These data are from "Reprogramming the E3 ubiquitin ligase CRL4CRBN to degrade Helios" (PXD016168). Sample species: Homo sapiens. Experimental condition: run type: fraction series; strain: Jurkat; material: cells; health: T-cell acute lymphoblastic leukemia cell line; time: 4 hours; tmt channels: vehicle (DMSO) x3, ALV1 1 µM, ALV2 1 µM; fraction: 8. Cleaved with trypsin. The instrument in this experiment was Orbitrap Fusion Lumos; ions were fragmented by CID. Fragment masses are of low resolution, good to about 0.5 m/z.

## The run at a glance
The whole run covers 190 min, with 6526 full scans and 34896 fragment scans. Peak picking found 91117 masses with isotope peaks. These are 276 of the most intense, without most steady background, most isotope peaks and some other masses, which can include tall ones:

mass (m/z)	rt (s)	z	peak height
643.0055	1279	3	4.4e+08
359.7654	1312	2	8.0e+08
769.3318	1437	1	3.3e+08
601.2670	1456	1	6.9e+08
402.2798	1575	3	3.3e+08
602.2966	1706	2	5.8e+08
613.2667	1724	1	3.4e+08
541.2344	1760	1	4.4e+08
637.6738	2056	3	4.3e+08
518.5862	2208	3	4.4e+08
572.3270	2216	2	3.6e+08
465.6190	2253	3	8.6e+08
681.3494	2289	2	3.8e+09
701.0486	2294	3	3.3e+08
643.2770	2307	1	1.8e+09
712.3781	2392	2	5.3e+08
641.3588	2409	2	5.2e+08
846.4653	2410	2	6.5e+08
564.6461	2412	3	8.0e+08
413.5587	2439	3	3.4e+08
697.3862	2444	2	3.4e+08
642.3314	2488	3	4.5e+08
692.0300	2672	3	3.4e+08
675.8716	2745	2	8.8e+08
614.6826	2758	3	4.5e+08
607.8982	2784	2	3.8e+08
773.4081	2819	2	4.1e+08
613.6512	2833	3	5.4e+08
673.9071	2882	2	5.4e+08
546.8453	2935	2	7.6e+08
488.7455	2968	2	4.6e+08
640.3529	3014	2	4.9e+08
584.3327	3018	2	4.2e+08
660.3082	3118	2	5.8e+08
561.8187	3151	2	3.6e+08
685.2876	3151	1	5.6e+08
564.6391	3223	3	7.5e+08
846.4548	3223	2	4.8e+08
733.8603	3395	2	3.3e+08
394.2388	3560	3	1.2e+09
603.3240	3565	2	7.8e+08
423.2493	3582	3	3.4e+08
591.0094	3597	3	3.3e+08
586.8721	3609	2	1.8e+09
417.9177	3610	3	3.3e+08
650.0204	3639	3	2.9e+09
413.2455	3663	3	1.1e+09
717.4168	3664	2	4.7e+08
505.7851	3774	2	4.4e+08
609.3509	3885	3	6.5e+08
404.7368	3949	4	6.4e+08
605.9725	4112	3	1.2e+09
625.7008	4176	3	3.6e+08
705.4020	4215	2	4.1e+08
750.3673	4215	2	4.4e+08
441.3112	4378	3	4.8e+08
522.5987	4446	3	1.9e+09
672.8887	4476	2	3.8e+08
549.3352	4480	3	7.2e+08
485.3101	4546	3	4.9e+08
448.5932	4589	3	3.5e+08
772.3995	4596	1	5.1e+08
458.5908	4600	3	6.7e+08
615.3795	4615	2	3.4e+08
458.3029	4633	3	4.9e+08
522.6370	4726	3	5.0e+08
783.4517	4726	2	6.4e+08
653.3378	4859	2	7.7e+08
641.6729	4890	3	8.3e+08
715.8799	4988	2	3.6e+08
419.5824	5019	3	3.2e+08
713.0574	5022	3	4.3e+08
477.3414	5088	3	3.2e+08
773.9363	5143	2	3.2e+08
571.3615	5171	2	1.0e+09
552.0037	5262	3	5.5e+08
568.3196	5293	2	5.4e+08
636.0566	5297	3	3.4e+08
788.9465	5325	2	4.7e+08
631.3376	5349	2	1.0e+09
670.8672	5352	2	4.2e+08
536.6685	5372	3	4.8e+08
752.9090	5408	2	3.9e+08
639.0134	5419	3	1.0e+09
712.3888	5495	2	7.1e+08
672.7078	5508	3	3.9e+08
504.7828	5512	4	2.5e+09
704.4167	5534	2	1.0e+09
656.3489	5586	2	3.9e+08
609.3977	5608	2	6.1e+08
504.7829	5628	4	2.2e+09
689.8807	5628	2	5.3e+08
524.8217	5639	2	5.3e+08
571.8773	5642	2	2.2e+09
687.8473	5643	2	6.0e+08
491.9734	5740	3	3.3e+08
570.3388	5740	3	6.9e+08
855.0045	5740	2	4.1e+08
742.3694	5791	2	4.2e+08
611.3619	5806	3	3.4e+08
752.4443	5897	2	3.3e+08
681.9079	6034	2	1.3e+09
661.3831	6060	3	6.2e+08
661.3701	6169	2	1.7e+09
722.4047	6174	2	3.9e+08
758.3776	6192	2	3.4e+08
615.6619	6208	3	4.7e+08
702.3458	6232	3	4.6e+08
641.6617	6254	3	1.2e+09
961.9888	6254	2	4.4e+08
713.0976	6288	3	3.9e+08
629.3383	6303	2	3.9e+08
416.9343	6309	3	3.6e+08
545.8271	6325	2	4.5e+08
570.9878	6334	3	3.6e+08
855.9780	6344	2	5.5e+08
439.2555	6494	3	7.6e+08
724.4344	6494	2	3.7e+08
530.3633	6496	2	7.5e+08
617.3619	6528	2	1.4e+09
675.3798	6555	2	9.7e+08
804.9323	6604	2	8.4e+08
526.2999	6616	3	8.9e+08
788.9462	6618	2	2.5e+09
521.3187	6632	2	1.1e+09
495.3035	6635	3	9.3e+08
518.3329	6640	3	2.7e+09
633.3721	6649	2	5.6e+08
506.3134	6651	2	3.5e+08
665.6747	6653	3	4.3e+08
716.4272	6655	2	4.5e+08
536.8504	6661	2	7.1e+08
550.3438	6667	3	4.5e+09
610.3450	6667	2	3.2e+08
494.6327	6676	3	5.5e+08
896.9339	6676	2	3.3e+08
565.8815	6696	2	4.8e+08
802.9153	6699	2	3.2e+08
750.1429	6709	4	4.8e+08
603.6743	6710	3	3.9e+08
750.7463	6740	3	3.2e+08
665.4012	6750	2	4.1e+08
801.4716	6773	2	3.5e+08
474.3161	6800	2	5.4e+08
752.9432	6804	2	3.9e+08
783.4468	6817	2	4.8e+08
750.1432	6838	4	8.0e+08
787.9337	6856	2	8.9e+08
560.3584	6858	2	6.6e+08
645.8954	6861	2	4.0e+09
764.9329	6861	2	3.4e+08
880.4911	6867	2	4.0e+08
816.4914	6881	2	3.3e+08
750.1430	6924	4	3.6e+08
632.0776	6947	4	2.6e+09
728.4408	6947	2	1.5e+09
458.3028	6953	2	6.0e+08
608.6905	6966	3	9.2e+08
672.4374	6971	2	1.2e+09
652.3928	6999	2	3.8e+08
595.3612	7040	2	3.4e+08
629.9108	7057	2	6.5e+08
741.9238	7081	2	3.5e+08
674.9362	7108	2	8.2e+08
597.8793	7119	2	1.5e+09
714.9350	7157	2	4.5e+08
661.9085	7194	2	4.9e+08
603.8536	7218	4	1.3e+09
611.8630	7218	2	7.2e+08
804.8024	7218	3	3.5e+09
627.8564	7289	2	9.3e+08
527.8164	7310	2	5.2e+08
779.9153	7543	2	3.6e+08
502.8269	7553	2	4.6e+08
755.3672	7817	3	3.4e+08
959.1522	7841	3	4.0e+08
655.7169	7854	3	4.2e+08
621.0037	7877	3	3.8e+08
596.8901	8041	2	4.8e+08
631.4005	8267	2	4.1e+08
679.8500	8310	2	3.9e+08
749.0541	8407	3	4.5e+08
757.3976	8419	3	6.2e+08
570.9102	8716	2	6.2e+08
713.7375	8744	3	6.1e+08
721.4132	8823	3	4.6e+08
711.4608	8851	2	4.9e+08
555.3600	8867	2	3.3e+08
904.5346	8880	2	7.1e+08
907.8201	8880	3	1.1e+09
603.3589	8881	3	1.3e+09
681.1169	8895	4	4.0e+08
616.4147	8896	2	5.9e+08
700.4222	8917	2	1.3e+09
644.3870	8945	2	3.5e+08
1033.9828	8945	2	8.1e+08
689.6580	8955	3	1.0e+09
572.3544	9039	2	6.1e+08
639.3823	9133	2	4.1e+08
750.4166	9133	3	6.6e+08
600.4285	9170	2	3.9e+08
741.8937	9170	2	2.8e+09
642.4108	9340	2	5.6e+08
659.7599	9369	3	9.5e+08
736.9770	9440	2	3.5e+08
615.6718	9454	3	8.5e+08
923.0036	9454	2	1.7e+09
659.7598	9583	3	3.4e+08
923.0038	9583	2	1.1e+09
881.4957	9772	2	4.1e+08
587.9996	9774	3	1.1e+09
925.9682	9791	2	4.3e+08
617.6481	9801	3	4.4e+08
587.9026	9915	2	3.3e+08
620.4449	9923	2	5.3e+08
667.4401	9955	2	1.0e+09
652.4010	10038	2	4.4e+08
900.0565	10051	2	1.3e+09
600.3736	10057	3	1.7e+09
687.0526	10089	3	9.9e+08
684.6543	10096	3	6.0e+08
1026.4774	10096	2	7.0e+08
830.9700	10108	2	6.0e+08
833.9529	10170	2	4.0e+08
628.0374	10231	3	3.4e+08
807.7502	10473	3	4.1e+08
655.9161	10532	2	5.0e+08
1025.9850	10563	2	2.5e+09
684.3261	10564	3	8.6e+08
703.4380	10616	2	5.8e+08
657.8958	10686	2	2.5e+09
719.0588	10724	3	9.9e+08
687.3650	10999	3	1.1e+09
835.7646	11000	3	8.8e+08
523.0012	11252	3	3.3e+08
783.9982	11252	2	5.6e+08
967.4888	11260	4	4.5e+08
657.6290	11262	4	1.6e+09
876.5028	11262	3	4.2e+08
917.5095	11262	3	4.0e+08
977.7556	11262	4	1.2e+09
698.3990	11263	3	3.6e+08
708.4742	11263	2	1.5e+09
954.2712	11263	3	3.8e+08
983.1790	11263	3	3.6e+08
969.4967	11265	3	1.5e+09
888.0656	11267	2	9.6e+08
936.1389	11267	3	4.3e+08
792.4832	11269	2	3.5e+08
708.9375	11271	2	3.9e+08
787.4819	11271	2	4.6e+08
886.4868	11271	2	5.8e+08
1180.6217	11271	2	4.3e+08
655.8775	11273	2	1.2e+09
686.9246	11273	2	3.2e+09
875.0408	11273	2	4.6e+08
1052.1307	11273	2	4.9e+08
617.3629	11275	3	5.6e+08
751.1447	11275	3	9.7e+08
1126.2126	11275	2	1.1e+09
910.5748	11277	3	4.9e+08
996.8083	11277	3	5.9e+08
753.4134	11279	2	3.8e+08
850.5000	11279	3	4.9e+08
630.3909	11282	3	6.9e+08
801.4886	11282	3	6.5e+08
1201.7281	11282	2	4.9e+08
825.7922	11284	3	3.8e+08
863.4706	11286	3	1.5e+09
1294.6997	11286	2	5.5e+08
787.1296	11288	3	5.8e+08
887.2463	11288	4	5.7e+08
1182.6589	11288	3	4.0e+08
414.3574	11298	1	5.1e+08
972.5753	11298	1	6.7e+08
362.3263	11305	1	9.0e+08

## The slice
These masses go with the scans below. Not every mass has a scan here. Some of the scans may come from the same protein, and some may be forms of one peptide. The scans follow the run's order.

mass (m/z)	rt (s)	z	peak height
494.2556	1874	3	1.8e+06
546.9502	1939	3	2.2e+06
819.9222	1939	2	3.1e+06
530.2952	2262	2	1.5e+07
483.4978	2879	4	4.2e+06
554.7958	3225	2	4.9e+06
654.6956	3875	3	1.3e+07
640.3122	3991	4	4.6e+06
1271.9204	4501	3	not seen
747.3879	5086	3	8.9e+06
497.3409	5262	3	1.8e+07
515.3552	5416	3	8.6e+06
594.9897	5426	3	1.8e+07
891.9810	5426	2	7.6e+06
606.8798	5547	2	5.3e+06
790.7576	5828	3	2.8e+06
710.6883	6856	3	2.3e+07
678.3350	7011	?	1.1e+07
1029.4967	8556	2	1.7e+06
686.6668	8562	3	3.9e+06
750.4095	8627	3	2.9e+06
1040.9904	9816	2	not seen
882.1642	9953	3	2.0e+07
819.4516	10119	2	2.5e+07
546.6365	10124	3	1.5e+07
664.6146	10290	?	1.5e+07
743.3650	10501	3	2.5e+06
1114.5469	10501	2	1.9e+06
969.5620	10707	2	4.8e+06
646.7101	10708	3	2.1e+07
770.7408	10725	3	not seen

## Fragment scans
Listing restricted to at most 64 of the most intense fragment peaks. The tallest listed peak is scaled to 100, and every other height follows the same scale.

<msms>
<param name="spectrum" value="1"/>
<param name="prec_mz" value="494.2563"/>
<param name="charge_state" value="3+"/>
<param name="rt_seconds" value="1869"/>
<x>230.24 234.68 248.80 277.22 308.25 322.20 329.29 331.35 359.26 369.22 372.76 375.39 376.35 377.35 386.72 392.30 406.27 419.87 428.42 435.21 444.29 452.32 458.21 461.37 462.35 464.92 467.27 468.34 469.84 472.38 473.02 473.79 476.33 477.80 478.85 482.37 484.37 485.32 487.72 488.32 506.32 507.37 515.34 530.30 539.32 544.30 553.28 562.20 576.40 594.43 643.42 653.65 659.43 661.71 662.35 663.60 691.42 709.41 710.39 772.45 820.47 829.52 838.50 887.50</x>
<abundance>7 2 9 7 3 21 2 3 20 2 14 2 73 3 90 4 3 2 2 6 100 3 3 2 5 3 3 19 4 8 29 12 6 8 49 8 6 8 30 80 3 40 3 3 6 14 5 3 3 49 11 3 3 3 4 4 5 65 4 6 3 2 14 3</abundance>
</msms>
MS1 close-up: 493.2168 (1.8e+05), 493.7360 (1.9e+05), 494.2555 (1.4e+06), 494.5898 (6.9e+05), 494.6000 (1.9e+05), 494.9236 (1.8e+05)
Proposed peptide: [TMT6plex]-EHFEDSMK[TMT6plex]
Confidence: high, 99%
Peak assignments:
b5++: 444.29
b4++: 386.72
y1: 376.35
y4: 709.41
y3: 594.43
b6-H2O++: 478.85
y2: 507.37
b6++: 487.72
b3++: 322.20
b1: 359.26
a2: 468.34
y5: 838.50
b7-H2O++: 544.30
b3: 643.42
b2++: 248.80
b4: 772.45
y4 isotope: 710.39
y3-H2O: 576.40
a1: 331.35
y1 isotope: 377.35
b5: 887.50

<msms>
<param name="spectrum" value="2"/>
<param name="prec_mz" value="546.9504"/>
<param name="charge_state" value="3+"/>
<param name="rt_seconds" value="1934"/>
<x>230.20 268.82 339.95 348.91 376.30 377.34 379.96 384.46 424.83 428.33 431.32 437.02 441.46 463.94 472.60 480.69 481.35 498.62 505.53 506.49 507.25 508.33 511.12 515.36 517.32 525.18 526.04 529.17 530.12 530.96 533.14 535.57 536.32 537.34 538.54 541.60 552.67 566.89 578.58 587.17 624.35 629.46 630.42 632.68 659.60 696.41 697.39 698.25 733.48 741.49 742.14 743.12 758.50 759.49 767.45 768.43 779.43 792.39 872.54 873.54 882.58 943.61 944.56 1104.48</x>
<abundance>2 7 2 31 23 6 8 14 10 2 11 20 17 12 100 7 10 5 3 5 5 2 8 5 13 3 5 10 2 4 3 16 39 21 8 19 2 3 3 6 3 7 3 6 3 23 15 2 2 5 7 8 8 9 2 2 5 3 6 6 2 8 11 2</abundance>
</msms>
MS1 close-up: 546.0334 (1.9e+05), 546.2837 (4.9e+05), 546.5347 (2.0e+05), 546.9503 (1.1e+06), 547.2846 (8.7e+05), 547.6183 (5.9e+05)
Proposed peptide: [TMT6plex]-LTNAENAC[Carbamidomethyl]C[Carbamidomethyl]K[TMT6plex]
Confidence: high, 99%
Peak assignments:
b7++: 472.60
y2: 536.32
y3++: 348.91
y1: 376.30
y3: 696.41
b6++: 437.02
y7++: 541.60
y5++: 441.46
y4++: 384.46
b5: 758.50
b7: 943.61
b5++: 379.96
y2++: 268.82
b4: 629.46
y1 isotope: 377.34
b6: 872.54
b5-NH3: 741.49
b4 isotope: 630.42
y4: 767.45

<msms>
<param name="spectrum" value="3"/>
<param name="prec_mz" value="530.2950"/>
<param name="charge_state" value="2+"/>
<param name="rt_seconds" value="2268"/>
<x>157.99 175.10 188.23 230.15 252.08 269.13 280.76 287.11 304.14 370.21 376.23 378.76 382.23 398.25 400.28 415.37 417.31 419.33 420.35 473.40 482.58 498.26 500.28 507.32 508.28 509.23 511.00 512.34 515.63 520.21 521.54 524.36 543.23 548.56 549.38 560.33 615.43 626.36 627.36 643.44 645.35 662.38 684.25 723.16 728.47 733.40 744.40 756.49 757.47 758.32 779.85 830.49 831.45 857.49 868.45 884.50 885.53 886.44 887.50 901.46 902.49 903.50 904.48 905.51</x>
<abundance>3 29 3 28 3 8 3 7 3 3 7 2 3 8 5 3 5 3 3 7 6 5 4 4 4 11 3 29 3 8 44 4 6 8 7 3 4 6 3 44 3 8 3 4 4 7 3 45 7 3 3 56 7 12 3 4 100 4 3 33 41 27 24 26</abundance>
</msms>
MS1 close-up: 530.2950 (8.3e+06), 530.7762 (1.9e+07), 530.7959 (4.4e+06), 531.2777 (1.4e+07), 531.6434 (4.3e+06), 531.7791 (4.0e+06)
Proposed peptide: [TMT6plex]-PANMLER
Confidence: high, 99%
Peak assignments:
b6: 885.53
b5: 756.49
b4: 643.44
p-H2O++: 521.54
y1: 175.10
b3: 512.34
a6: 857.49
y5: 662.38
b2: 398.25
b5 isotope: 757.47
y6: 733.40
b4-NH3: 626.36
y3: 417.31
y3-NH3: 400.28
b6 isotope: 886.44
a5: 728.47
a4: 615.43
y2: 304.14
b4-NH3 isotope: 627.36
y5-NH3: 645.35
b6-NH3: 868.45

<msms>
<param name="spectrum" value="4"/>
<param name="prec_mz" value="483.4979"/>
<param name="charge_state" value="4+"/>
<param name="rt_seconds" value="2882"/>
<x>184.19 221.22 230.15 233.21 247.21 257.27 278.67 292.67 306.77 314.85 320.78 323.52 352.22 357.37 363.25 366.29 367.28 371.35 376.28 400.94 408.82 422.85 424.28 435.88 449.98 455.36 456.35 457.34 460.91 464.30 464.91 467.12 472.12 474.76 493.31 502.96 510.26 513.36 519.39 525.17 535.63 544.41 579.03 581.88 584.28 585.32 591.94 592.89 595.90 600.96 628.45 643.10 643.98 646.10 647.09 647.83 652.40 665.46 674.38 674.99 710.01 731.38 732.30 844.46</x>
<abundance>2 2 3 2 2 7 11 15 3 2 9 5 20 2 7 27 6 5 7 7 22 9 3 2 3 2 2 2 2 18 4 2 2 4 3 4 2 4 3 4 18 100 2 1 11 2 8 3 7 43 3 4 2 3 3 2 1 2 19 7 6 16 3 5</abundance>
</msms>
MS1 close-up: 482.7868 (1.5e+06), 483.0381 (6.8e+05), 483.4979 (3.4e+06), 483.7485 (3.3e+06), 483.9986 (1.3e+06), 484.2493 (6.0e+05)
Proposed peptide: [TMT6plex]-HGC[Carbamidomethyl]FIC[Carbamidomethyl]GELDHK[TMT6plex]
Confidence: high, 99%
Peak assignments:
y7++: 544.41
y8++: 600.96
b4++: 366.29
y9++: 674.38
y6++: 464.30
b4: 731.38
b3++: 292.67
b3: 584.28
b5++: 422.85
y1: 376.28
b8++: 595.90
b10++: 710.01
b5: 844.46
y2: 513.36
b2: 424.28
b4 isotope: 732.30
y3: 628.45
b3 isotope: 585.32

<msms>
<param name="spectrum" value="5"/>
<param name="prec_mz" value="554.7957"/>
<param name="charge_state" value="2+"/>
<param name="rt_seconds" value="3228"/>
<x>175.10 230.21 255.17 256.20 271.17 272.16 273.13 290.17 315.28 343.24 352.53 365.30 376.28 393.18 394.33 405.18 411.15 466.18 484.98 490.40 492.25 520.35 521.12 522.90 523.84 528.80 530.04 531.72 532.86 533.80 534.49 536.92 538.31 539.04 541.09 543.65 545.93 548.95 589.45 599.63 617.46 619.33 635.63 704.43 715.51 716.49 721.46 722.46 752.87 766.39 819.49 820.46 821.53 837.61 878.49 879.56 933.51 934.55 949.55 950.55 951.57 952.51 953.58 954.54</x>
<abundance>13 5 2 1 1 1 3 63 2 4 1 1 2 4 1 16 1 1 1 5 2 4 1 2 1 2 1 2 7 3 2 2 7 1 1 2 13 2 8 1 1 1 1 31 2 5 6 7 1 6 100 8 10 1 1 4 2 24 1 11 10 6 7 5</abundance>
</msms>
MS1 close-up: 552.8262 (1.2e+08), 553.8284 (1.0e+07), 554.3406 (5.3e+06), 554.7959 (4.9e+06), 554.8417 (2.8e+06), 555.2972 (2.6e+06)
Proposed peptide: [TMT6plex]-YEISPDR
Confidence: low, 45%
Next best: [TMT6plex]-VYETPDR, very low, 35%
Peak assignments for the first candidate:
b5: 819.49
y2: 290.17
b4-H2O: 704.43
b6: 934.55
y1: 175.10
p-H2O++: 545.93
b5 isotope: 820.46
b4: 722.46
y6: 716.49
b1: 393.18
y2-NH3: 273.13
b1 isotope: 394.33

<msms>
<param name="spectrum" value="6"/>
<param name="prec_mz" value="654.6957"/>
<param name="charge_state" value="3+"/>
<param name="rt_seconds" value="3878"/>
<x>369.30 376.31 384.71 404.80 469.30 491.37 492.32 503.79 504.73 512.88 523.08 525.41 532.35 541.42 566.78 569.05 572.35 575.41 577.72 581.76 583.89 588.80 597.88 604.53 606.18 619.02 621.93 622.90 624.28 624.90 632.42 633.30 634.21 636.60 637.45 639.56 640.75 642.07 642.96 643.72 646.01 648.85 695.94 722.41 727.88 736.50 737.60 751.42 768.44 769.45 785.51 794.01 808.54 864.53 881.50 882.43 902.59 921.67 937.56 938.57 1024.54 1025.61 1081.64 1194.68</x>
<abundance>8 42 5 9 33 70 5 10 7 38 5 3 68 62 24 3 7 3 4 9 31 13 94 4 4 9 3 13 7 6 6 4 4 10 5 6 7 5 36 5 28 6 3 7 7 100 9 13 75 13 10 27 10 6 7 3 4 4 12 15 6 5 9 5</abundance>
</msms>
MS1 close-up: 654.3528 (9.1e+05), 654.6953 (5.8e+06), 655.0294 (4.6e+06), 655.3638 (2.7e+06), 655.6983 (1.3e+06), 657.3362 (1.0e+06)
Proposed peptide: [TMT6plex]-HASVLAESGINYDK[TMT6plex]
Confidence: high, 99%
Peak assignments:
b12++: 736.50
b10++: 597.88
y4: 768.44
y2: 491.37
b9-H2O++: 532.35
b9++: 541.42
y1: 376.31
b8++: 512.88
b7++: 469.30
b11-H2O++: 646.01
b13++: 794.01
y6: 938.57
y4-NH3: 751.42
y4 isotope: 769.45
b10-H2O++: 588.80
b7: 937.56
b8-H2O++: 503.79
b6: 808.54
b6++: 404.80
b9: 1081.64
b5++: 369.30
y5: 881.50
b4: 624.28
b8: 1024.54
y5-NH3: 864.53
y4++: 384.71
y2 isotope: 492.32
b10: 1194.68
b3: 525.41
y5 isotope: 882.43

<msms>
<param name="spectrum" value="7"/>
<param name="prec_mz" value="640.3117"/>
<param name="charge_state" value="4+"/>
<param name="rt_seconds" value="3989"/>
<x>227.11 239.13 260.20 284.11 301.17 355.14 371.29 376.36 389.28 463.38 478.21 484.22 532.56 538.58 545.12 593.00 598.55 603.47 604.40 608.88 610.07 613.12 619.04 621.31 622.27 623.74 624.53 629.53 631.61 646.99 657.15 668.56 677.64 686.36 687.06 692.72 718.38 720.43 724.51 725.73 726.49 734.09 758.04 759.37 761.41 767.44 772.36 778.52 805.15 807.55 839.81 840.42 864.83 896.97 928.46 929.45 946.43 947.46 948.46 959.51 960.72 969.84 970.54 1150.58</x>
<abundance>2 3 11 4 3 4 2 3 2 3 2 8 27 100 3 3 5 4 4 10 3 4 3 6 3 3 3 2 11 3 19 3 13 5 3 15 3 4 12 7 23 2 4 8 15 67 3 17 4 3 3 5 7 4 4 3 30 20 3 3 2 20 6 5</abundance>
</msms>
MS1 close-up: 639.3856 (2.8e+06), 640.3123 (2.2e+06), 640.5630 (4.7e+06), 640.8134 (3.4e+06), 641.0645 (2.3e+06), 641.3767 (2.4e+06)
Proposed peptide: unassigned

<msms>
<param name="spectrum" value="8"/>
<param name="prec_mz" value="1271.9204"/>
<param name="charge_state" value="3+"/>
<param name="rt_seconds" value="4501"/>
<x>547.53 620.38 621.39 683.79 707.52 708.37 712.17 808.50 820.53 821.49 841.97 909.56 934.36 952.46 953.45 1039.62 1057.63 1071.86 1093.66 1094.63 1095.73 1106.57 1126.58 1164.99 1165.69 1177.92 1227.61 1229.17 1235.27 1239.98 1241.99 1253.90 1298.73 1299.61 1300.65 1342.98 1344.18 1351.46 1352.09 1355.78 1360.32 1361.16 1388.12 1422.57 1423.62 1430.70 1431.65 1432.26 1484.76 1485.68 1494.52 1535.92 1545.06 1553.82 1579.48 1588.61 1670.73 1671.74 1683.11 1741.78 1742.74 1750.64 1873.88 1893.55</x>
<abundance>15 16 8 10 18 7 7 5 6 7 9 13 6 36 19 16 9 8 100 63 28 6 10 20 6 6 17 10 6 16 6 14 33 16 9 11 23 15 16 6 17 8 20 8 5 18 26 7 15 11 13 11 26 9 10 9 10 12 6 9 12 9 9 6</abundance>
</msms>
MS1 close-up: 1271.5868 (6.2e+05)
Proposed peptide: [TMT6plex]-SSSSTSSVSSTAGEGEAMEEGDSGGSQPSTTSPFK[TMT6plex] at M+2
Confidence: fairly high, 90%
Peak assignments:
y8: 1093.66
b8: 952.46
b12: 1298.73
y21++: 1164.99
b8 isotope: 953.45
y4: 707.52
y27++: 1430.70
b27++: 1360.32
b11: 1227.61
b12 isotope: 1299.61
y3: 620.38
b9: 1039.62
y8++: 547.53
b14: 1484.76
y6: 909.56
b16 isotope: 1671.74
b14 isotope: 1485.68
y22++: 1229.17
b10: 1126.58
b16: 1670.73
b17: 1741.78
y19++: 1071.86
y3 isotope: 621.39
y4 isotope: 708.37
y12++: 712.17
b13: 1355.78
y5: 808.50

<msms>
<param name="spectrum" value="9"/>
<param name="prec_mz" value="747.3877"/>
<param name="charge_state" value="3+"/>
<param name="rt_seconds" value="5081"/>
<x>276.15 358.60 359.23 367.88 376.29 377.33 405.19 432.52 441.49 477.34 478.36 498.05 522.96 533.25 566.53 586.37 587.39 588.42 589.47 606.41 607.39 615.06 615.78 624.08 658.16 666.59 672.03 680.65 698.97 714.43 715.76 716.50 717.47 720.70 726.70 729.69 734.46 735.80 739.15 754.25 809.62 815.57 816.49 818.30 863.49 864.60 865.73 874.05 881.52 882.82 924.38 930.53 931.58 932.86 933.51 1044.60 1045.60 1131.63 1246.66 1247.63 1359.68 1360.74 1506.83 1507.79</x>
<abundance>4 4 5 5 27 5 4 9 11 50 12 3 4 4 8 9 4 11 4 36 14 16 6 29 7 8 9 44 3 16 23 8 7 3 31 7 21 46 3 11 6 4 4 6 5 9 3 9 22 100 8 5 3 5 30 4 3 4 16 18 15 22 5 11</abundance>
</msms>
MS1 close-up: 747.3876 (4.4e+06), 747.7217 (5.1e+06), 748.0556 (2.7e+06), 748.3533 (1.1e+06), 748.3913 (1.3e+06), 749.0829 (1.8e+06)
Proposed peptide: [TMT6plex]-QDIQTDNSDIFQETK[TMT6plex]
Confidence: high, 99%
Peak assignments:
b13++: 882.82
y2: 477.34
b10++: 680.65
y3: 606.41
b9++: 624.08
y1: 376.29
y5: 881.52
y4: 734.46
b4: 714.43
b9-H2O++: 615.06
b9: 1246.66
b10: 1359.68
y3 isotope: 607.39
y2 isotope: 478.36
y5++: 441.49
y3-H2O: 588.42
b11++: 754.25
b3: 586.37
y4-H2O: 716.50
b8++: 566.53
y1-NH3: 359.23
b6: 930.53
y5-H2O: 863.49
y1 isotope: 377.33
b11: 1506.83
y4++: 367.88
y3-H2O isotope: 589.47
b3 isotope: 587.39
b7++: 522.96
b7: 1044.60
b5: 815.57
b8: 1131.63
b6 isotope: 931.58
y6++: 498.05
b7 isotope: 1045.60

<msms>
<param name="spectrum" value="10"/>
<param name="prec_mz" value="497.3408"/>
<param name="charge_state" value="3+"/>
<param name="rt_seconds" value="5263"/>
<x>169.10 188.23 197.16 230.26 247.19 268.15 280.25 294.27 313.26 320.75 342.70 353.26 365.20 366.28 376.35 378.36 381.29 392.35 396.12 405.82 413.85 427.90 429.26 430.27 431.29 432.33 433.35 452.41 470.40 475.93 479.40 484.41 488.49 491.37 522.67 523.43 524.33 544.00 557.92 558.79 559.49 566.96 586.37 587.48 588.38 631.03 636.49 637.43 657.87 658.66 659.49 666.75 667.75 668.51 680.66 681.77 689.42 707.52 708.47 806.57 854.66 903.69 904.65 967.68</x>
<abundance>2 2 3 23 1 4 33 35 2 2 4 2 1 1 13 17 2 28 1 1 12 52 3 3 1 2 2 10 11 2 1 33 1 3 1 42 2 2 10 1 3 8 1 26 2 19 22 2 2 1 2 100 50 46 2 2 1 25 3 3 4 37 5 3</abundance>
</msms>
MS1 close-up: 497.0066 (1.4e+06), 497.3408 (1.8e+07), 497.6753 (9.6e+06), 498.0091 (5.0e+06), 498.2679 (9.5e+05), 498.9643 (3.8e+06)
Proposed peptide: [TMT6plex]-K[TMT6plex]PVAIFK[TMT6plex]
Confidence: high, 99%
Peak assignments:
b4++: 427.90
y2: 523.43
y6: 903.69
b1++: 294.27
b5++: 484.41
b3++: 392.35
b1: 587.48
y4: 707.52
y3: 636.49
y1: 376.35
b6++: 557.92
y6++: 452.41
y6 isotope: 904.65
b4: 854.66
a1: 559.49
p-H2O+++: 491.37
y5: 806.57
y4 isotope: 708.47
b5: 967.68
y2 isotope: 524.33
y3 isotope: 637.43
b1 isotope: 588.38

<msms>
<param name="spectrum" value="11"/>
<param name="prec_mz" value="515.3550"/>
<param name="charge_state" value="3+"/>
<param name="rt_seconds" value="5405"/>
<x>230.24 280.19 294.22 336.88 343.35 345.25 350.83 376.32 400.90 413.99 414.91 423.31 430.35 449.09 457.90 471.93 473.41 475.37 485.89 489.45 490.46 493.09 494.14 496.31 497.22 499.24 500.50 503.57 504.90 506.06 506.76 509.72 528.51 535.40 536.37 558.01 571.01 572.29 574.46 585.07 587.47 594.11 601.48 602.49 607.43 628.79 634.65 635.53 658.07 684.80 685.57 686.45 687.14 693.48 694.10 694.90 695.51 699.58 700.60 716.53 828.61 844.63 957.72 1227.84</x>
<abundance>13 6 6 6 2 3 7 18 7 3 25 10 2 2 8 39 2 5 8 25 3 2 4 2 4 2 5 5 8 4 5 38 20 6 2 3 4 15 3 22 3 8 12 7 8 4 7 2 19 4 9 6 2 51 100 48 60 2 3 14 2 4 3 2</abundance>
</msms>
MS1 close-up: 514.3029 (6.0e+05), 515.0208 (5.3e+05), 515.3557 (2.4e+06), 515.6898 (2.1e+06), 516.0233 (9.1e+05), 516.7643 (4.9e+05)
Proposed peptide: [TMT6plex]-K[TMT6plex]LQNIIK[TMT6plex]
Confidence: low, 60%
Next best: [TMT6plex]-K[TMT6plex]LQNLLK[TMT6plex], low, 40%
Peak assignments for the first candidate:
b4++: 471.93
p-H2O+++: 509.72
b3++: 414.91
y2: 489.45
b6++: 585.07
b5++: 528.51
y1: 376.32
y4: 716.53
b1++: 294.22
y5: 844.63
b1: 587.47
y6: 957.72
b2: 700.60
y2 isotope: 490.46
b3: 828.61

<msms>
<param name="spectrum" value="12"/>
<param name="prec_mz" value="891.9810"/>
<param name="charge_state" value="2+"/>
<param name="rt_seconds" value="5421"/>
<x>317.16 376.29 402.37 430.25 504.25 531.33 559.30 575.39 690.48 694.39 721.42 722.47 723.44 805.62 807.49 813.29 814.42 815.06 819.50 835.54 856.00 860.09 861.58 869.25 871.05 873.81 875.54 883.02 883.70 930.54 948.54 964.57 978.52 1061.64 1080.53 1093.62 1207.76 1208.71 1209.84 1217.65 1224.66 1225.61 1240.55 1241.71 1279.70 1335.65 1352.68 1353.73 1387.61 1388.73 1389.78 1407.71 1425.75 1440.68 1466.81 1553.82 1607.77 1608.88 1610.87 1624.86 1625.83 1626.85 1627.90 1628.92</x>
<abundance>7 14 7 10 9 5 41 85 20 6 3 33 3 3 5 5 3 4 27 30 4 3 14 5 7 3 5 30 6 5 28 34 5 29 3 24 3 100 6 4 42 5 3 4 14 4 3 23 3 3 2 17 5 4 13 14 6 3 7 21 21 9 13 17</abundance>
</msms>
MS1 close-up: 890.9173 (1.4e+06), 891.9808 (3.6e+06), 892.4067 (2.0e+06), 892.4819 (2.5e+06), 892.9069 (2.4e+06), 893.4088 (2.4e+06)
Proposed peptide: [TMT6plex]-SIEYLEEDAQK[TMT6plex]
Confidence: high, 99%
Peak assignments:
b8: 1208.71
y3: 575.39
y8: 1224.66
b3: 559.30
b6: 964.57
b4: 722.47
b5: 835.54
p-H2O++: 883.02
y7: 1061.64
y6: 948.54
y5: 819.50
b7: 1093.62
y9: 1353.73
y4: 690.48
b10: 1407.71
y1: 376.29
b9: 1279.70
y10: 1466.81
b2: 430.25
y2: 504.25
a2: 402.37
b1: 317.16
a4: 694.39
b8 isotope: 1209.84
y6-H2O: 930.54
a5: 807.49
y8 isotope: 1225.61
y9-H2O: 1335.65
y8-NH3: 1207.76
b4 isotope: 723.44

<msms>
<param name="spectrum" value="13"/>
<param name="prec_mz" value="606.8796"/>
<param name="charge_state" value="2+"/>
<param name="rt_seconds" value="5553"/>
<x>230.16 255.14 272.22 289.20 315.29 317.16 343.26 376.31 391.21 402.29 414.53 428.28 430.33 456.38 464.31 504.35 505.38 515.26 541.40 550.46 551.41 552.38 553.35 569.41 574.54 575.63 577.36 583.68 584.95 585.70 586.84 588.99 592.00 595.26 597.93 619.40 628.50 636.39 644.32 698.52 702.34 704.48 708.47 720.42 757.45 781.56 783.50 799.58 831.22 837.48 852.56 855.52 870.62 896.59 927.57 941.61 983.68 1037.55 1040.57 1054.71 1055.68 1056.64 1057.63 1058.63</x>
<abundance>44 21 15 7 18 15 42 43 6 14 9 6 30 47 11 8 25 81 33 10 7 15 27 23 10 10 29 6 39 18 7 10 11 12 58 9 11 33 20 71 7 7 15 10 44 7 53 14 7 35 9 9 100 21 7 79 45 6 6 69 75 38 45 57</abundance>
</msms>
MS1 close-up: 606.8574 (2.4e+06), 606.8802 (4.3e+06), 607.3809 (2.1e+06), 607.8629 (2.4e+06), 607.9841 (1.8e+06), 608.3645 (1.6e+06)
Proposed peptide: [TMT6plex]-LLLETAAPR
Confidence: high, 99%
Peak assignments:
y8 or b6: 870.62
y5: 515.26
b7: 941.61
b4: 698.52
p-H2O++: 597.93
b2: 456.38
y7: 757.45
y3 or b1: 343.26
a3: 541.40
b3: 569.41
y2-NH3: 255.14
y6: 644.32
a1: 315.29
y2: 272.22
b5: 799.58
b6-H2O or y8-H2O: 852.56
b5-H2O: 781.56
a2: 428.28

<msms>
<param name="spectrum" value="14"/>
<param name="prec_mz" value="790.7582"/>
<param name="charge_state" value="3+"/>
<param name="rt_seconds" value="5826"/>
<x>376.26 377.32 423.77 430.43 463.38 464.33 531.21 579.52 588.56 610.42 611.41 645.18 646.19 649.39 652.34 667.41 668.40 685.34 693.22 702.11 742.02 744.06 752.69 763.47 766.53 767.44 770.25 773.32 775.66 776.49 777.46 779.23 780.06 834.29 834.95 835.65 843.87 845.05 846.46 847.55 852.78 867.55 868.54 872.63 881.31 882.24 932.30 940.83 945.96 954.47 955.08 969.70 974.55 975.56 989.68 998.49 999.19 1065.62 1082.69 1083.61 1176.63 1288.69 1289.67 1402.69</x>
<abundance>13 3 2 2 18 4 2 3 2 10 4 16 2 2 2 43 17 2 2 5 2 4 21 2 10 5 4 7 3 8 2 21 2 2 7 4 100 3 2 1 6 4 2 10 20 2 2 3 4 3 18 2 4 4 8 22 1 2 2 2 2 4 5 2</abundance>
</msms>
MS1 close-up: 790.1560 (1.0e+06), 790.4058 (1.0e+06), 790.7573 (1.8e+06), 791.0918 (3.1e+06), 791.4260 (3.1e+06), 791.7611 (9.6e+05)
Proposed peptide: [TMT6plex]-TVTDEAQSNLNTTVGFSK[TMT6plex]
Confidence: high, 99%
Peak assignments:
b14-H2O++: 843.87
y4: 667.41
b17++: 998.49
b12++: 752.69
b15++: 881.31
y2: 463.38
y4 isotope: 668.40
b10++: 645.18
y1: 376.26
y3: 610.42
y5: 766.53
b11++: 702.11
y5 isotope: 767.44
y2 isotope: 464.33
b7: 974.55
y3 isotope: 611.41
y6: 867.55
b10: 1288.69
b16++: 954.47
b9-H2O++: 579.52
y1 isotope: 377.32
y6 isotope: 868.54
b9++: 588.56
y4-H2O: 649.39
y8: 1082.69
y8-NH3: 1065.62
b2: 430.43
b11: 1402.69
b6: 846.46

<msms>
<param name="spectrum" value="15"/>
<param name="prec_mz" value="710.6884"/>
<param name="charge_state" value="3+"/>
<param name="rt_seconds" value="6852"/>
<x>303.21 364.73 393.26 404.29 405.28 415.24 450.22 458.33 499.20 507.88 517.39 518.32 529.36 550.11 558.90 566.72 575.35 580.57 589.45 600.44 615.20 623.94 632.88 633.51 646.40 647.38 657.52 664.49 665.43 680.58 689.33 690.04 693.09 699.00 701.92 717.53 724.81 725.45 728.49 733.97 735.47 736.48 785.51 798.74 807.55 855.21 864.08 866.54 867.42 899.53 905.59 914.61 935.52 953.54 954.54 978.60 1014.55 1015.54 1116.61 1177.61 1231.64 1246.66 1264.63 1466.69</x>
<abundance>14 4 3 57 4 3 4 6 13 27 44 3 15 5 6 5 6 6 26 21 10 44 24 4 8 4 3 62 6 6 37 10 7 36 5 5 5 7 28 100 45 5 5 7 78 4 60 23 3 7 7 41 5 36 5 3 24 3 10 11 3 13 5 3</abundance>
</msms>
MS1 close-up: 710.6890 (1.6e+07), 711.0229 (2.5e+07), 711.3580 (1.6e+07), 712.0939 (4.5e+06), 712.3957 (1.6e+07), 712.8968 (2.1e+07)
Proposed peptide: [TMT6plex]-EVAAQGNDYSMAFLTQR
Confidence: high, 99%
Peak assignments:
b12++: 733.97
b13++: 807.55
y5: 664.49
b14++: 864.08
y3: 404.29
y6: 735.47
b10-H2O++: 623.94
y4: 517.39
b15++: 914.61
b11-H2O++: 689.33
y8: 953.54
b5: 728.49
b8++: 507.88
b9++: 589.45
b8: 1014.55
b10++: 632.88
y7: 866.54
b4: 600.44
b3: 529.36
y2: 303.21
b10-H2O: 1246.66
b9: 1177.61
y9: 1116.61
y5-H2O: 646.40
b7: 899.53
b15-H2O++: 905.59
y9++: 558.90
y5 isotope: 665.43
b2: 458.33
b6: 785.51
y6 isotope: 736.48
b10: 1264.63
y8-H2O: 935.52
y12++: 701.92
y6-H2O: 717.53
y8 isotope: 954.54
y3 isotope: 405.28
y7 isotope: 867.42
b8 isotope: 1015.54
y10: 1231.64
b12: 1466.69
b16++: 978.60
y4 isotope: 518.32

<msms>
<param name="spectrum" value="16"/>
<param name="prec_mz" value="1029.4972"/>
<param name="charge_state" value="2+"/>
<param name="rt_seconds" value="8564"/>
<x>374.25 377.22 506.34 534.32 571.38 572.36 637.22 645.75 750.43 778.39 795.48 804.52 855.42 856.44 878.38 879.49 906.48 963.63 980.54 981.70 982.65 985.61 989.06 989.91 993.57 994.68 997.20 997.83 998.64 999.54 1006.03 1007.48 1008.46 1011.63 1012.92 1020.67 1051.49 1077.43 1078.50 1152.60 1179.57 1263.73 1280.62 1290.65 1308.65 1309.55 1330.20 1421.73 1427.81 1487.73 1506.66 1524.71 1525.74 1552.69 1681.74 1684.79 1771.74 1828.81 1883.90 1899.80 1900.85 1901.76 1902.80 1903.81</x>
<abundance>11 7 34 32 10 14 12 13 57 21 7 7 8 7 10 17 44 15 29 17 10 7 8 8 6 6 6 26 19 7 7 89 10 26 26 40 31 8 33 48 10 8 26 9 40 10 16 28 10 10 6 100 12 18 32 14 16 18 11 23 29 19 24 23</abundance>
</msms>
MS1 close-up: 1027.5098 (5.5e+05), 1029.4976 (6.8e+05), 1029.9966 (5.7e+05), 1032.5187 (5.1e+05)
Proposed peptide: [TMT6plex]-GSC[Carbamidomethyl]PFQTATELMETTR
Confidence: high, 99%
Peak assignments:
y13: 1524.71
b7: 1007.48
y6: 750.43
y10: 1152.60
b6: 906.48
p-H2O++: 1020.67
b10: 1308.65
y4 or a3: 506.34
b8: 1078.50
b3: 534.32
b13: 1681.74
y9: 1051.49
y8: 980.54
b11: 1421.73
y11: 1280.62
b5: 778.39
b12: 1552.69
y8 isotope: 981.70
y7: 879.49
y15: 1771.74
y14: 1684.79
y13 isotope: 1525.74
y5: 637.22
b15: 1883.90
b2: 374.25
a6: 878.38
b9: 1179.57
b10 isotope: 1309.55
y12: 1427.81
b7 isotope: 1008.46
b10-H2O: 1290.65
y11-NH3: 1263.73
y3: 377.22
y13-H2O: 1506.66

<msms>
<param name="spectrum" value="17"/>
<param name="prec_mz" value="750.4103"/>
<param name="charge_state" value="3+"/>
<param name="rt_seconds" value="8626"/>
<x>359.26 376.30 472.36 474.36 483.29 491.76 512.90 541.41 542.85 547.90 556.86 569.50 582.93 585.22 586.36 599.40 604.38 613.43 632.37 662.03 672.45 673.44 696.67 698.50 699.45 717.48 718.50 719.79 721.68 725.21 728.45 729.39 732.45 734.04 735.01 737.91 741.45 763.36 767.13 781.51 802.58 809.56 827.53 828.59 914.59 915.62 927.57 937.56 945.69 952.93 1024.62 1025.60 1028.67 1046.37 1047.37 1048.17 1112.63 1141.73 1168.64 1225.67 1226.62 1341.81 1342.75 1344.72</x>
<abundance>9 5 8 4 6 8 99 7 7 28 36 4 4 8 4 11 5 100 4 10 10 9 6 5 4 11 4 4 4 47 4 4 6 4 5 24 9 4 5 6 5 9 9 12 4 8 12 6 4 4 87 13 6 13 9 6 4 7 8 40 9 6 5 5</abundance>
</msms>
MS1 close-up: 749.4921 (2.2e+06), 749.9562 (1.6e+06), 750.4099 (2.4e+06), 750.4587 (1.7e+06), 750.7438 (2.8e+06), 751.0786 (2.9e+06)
Proposed peptide: [TMT6plex]-HPETSPSFLPPLPSLGTSR
Confidence: fairly high, 90%
Peak assignments:
b9++: 613.43
y10++: 512.90
y10: 1024.62
b9: 1225.67
b8++: 556.86
y10 isotope: 1025.60
y9: 927.57
y7: 717.48
b10++: 662.03
y7++: 359.26
b9 isotope: 1226.62
b15++: 915.62
b7++: 483.29
b5: 781.51
b12++: 767.13
y14++: 735.01
b8: 1112.63
b5-H2O: 763.36
y7 isotope: 718.50
y11++: 569.50

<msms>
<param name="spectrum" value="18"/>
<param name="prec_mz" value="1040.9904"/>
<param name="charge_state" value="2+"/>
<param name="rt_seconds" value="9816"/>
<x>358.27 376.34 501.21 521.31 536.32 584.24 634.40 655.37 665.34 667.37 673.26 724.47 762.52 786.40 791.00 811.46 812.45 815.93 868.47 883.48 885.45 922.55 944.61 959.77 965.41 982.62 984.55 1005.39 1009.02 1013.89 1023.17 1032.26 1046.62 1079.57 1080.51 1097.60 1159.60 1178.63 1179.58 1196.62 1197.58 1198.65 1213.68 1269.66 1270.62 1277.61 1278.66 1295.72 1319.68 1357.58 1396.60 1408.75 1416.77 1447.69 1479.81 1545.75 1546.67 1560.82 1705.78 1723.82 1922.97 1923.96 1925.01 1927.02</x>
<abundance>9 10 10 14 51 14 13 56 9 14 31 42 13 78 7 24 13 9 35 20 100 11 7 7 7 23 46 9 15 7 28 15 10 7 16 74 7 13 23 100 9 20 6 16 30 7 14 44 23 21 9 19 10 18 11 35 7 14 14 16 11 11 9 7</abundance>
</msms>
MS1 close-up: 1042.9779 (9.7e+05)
Proposed peptide: [Acetyl]-DDDTAVLIVDNGSGMC[Carbamidomethyl]K[TMT6plex]
Confidence: low, 40%
Next best: [Acetyl]-DDDTAVLVIDNGSGMC[Carbamidomethyl]K[TMT6plex], very low, 30%
Peak assignments for the first candidate:
b8: 885.45
y9: 1196.62
y8: 1097.60
y10++: 655.37
y2: 536.32
b9: 984.55
y4: 724.47
b15: 1545.75
y6: 868.47
b12: 1270.62
y5: 811.46
y9-NH3: 1179.58
y7: 982.62
b13: 1357.58
y8-NH3: 1080.51
p-H2O++: 1032.26
b16: 1705.78
y3: 667.37
y5 isotope: 812.45
y9-H2O: 1178.63
y16: 1923.96
y1: 376.34
b14-H2O: 1396.60
y16 isotope: 1925.01
y9 isotope: 1197.58
y1-H2O: 358.27
y8-H2O: 1079.57
b15 isotope: 1546.67
y7-NH3: 965.41
b11: 1213.68

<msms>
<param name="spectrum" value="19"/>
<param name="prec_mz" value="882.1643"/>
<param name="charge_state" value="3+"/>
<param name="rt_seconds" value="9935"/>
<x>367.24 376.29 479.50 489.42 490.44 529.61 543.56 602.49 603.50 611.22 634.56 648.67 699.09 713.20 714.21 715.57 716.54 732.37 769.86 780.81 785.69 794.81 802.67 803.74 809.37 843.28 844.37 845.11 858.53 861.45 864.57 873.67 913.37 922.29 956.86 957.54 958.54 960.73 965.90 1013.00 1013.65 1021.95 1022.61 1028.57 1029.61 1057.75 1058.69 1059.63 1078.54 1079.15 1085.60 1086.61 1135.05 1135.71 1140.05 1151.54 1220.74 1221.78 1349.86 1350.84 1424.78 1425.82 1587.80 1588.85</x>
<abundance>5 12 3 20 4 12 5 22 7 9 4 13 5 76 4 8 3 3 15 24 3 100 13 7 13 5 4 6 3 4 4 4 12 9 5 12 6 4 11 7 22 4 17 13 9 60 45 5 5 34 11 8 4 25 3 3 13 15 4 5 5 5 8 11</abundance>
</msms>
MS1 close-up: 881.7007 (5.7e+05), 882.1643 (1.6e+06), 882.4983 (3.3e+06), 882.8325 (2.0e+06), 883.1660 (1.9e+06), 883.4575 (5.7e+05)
Proposed peptide: [TMT6plex]-HPGSSYVAGPLEYPSASLILK[TMT6plex]
Confidence: high, 99%
Peak assignments:
b13++: 794.81
b12++: 713.20
y8: 1057.75
y8 isotope: 1058.69
y12++: 780.81
y3: 602.49
y2: 489.42
y13++: 809.37
y9: 1220.74
b8: 1028.57
y5: 802.67
b11++: 648.67
y1: 376.29
b7: 957.54
y8++: 529.61
b17++: 965.90
b9: 1085.60
b8 isotope: 1029.61
b16++: 922.29
y9++: 611.22
b9 isotope: 1086.61
b13: 1587.80
y4: 715.57
y5 isotope: 803.74
y3 isotope: 603.50
b7 isotope: 958.54
b9++: 543.56
b12 isotope: 1425.82
b19++: 1078.54
b12: 1424.78
b1: 367.24
y2 isotope: 490.44
b20++: 1135.05
y7: 960.73
y6: 873.67
y10: 1349.86
b7++: 479.50
y4 isotope: 716.54
b6: 858.53

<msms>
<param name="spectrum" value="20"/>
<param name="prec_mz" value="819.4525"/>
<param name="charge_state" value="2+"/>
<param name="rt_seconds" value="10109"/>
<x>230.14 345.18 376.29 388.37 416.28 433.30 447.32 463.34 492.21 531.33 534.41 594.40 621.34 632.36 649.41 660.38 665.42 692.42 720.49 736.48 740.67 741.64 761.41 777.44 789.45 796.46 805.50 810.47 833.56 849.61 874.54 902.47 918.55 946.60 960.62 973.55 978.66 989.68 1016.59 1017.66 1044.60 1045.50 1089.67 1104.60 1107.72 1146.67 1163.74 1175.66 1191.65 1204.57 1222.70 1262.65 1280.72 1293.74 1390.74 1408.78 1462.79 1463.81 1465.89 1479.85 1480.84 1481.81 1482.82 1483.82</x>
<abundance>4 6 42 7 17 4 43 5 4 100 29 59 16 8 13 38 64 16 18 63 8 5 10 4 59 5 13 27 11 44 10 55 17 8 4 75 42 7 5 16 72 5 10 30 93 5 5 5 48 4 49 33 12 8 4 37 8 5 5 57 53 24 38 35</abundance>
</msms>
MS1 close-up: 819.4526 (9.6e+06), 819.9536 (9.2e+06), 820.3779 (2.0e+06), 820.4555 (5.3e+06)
Proposed peptide: [TMT6plex]-WDEELAAFAK[TMT6plex]
Confidence: high, 99%
Peak assignments:
b2: 531.33
y8: 1107.72
b6: 973.55
b7: 1044.60
y4: 665.42
y5: 736.48
y3: 594.40
b4: 789.45
b5: 902.47
y9: 1222.70
b8: 1191.65
y6: 849.61
y2: 447.32
y1: 376.29
y7: 978.66
b3: 660.38
b9: 1262.65
p-H2O++: 810.47
b1: 416.28
a4: 761.41
a5: 874.54
y8-H2O: 1089.67
a3: 632.36
a1: 388.37
a7: 1016.59
b7 isotope: 1045.50
a8: 1163.74
y9-H2O: 1204.57
y7-H2O: 960.62

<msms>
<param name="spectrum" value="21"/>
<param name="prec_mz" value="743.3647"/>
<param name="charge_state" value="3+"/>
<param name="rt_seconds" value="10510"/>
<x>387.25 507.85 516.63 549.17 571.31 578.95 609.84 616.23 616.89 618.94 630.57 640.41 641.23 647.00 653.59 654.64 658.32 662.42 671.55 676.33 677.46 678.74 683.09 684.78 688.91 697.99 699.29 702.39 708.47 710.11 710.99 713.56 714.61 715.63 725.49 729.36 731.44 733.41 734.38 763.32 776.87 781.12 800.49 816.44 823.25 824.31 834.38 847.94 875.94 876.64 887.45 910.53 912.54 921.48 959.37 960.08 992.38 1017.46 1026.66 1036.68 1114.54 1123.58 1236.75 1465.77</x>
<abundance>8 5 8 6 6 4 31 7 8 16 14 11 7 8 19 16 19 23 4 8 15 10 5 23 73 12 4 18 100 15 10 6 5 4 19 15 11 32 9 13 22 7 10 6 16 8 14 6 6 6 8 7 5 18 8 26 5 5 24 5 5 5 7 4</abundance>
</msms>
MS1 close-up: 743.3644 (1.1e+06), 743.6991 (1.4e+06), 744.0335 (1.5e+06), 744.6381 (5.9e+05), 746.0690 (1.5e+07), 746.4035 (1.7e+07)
Proposed peptide: [TMT6plex]-LQLEYC[Carbamidomethyl]SLSAASC[Carbamidomethyl]EPLAS
Confidence: fairly high, 90%
Peak assignments:
b10-H2O++: 688.91
b11++: 733.41
b16++: 1026.66
b9++: 662.42
b12++: 776.87
b9-H2O++: 653.59
y6-H2O: 658.32
b14++: 921.48
b8++: 618.94
y8: 834.38
y7: 763.32
b10++: 697.99
y6: 676.33
y4: 387.25
b8: 1236.75
b4: 713.56
b13-H2O++: 847.94
y8-H2O: 816.44
b5: 876.64
b14-H2O++: 912.54
b7: 1123.58
y10: 992.38
b16-H2O++: 1017.46
b6: 1036.68
b11: 1465.77

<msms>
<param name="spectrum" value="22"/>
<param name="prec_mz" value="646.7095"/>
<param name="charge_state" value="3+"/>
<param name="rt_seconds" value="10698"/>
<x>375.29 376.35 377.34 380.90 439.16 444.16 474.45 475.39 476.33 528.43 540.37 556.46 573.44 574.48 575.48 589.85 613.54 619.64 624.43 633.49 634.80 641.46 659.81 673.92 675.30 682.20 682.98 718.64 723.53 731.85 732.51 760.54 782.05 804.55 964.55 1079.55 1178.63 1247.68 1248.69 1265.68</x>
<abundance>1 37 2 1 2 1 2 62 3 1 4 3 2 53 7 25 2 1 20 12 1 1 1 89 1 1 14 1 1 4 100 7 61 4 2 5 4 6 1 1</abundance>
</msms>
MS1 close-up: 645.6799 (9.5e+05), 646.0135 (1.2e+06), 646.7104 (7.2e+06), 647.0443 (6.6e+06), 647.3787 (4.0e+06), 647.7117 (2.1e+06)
Proposed peptide: [TMT6plex]-LQGLYC[Carbamidomethyl]DVSVVVK[TMT6plex]
Confidence: high, 99%
Peak assignments:
b11++: 732.51
b10-H2O++: 673.92
y2: 475.39
b12++: 782.05
y3: 574.48
y1: 376.35
b8++: 589.85
b4-NH3 or b9-H2O++: 624.43
b10++: 682.98
b9++: 633.49
y5: 760.54
y3 isotope: 575.48
b9-H2O: 1247.68
b7: 1079.55
b8: 1178.63
b7++: 540.37
b5: 804.55
y2 isotope: 476.33
y3-H2O: 556.46
y1 isotope: 377.34
b6: 964.55
b4: 641.46
b9: 1265.68

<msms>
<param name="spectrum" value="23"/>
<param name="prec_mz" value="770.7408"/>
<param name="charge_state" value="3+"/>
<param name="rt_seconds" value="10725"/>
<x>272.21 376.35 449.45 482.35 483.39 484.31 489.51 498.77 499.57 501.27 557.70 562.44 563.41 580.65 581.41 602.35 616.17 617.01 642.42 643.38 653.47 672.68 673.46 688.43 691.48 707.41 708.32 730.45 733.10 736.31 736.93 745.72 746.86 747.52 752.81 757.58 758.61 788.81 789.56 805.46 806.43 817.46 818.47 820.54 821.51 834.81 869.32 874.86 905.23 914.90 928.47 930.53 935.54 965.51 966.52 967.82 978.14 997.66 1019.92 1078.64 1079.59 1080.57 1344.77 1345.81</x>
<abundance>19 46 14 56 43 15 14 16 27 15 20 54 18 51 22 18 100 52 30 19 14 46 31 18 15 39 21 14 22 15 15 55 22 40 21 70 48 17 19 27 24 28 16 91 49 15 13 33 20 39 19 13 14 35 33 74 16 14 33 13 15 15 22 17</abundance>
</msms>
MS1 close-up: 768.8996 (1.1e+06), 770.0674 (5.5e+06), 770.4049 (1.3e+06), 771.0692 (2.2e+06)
Proposed peptide: [TMT6plex]-GISGYLPTLNEDEEWK[TMT6plex] at M+1
Confidence: low, 45%
Next best: [TMT6plex]-GISGYLPTLN[Deamidated]EDEEWK[TMT6plex], very low, 30%
Peak assignments for the first candidate:
y4 or b6: 820.54
b15++: 967.82
y10++ or b12++: 745.72
y2: 562.44
y1: 376.35
b5: 707.41
b14++: 874.86
b5 isotope: 708.32
y2 isotope: 563.41
y3: 691.48
y5: 935.54

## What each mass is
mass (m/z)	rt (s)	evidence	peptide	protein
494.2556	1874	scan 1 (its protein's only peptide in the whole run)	[TMT6plex]-EHFEDSMK[TMT6plex]	POC5 (rests on one peptide)
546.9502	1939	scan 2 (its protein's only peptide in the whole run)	[TMT6plex]-LTNAENAC[Carbamidomethyl]C[Carbamidomethyl]K[TMT6plex]	RAP1GAP2 (rests on one peptide)
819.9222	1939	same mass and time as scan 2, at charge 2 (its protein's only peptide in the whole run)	[TMT6plex]-LTNAENAC[Carbamidomethyl]C[Carbamidomethyl]K[TMT6plex]	RAP1GAP2 (rests on one peptide)
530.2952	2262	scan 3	[TMT6plex]-PANMLER	NAA15
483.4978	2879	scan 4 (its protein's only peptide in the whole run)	[TMT6plex]-HGC[Carbamidomethyl]FIC[Carbamidomethyl]GELDHK[TMT6plex]	ZCCHC4 (rests on one peptide)
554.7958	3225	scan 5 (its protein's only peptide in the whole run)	[TMT6plex]-YEISPDR (only a guess)	DPP6, if the peptide is right (rests on one peptide)
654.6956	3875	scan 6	[TMT6plex]-HASVLAESGINYDK[TMT6plex]	EP400
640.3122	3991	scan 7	not assigned	-
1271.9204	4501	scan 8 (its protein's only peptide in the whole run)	[TMT6plex]-SSSSTSSVSSTAGEGEAMEEGDSGGSQPSTTSPFK[TMT6plex] at M+2	RAP1GAP2 (rests on one peptide)
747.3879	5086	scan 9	[TMT6plex]-QDIQTDNSDIFQETK[TMT6plex]	TRIP11
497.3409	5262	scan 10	[TMT6plex]-K[TMT6plex]PVAIFK[TMT6plex]	RECQL5
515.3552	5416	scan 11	[TMT6plex]-K[TMT6plex]LQNIIK[TMT6plex] (I or L uncertain)	TRIP11 (or a close relative)
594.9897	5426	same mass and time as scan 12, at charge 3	[TMT6plex]-SIEYLEEDAQK[TMT6plex]	EP400
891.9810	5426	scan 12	[TMT6plex]-SIEYLEEDAQK[TMT6plex]	EP400
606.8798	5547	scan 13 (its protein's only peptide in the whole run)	[TMT6plex]-LLLETAAPR	AXIN1 (rests on one peptide)
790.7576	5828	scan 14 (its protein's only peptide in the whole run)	[TMT6plex]-TVTDEAQSNLNTTVGFSK[TMT6plex]	ETAA1 (rests on one peptide)
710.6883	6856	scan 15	[TMT6plex]-EVAAQGNDYSMAFLTQR	EP400
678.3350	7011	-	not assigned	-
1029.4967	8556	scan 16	[TMT6plex]-GSC[Carbamidomethyl]PFQTATELMETTR	RECQL5
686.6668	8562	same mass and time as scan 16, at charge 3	[TMT6plex]-GSC[Carbamidomethyl]PFQTATELMETTR	RECQL5
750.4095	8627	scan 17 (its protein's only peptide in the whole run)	[TMT6plex]-HPETSPSFLPPLPSLGTSR	KRBA1 (rests on one peptide)
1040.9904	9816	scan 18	[Acetyl]-DDDTAVLIVDNGSGMC[Carbamidomethyl]K[TMT6plex] (only a guess)	-
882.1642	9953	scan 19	[TMT6plex]-HPGSSYVAGPLEYPSASLILK[TMT6plex]	EP400
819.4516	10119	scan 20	[TMT6plex]-WDEELAAFAK[TMT6plex]	PI16
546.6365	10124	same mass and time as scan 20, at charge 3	[TMT6plex]-WDEELAAFAK[TMT6plex]	PI16
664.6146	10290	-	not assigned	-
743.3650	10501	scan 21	[TMT6plex]-LQLEYC[Carbamidomethyl]SLSAASC[Carbamidomethyl]EPLAS	RNH1
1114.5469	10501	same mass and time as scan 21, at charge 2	[TMT6plex]-LQLEYC[Carbamidomethyl]SLSAASC[Carbamidomethyl]EPLAS	RNH1
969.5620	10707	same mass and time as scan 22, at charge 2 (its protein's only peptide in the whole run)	[TMT6plex]-LQGLYC[Carbamidomethyl]DVSVVVK[TMT6plex]	NACC1 (rests on one peptide)
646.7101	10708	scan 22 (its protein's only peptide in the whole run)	[TMT6plex]-LQGLYC[Carbamidomethyl]DVSVVVK[TMT6plex]	NACC1 (rests on one peptide)
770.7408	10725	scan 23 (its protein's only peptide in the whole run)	[TMT6plex]-GISGYLPTLNEDEEWK[TMT6plex] at M+1 (only a guess)	AXIN1, if the peptide is right (rests on one peptide)

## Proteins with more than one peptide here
- Scans 2 and 8: 2 peptides of Rap1 GTPase-activating protein 2 (RAP1GAP2, Q684P5). These scans cover residues 436-445 and 637-671 of its 730 residues.
- Scans 6, 12, 15 and 19: 4 peptides of E1A-binding protein p400 (EP400, Q96L91). These scans cover residues 1378-1398, 2042-2058, 2109-2119 and 2494-2507 of its 3159 residues.
- Scans 9 and 11: 2 peptides of Thyroid receptor-interacting protein 11 (TRIP11, Q15643). These scans cover residues 213-219 and 984-998 of its 1979 residues. 1 of the peptides could also come from a close relative.
- Scans 10 and 16: 2 peptides of ATP-dependent DNA helicase Q5 (RECQL5, O94762). These scans cover residues 211-217 and 662-677 of its 991 residues.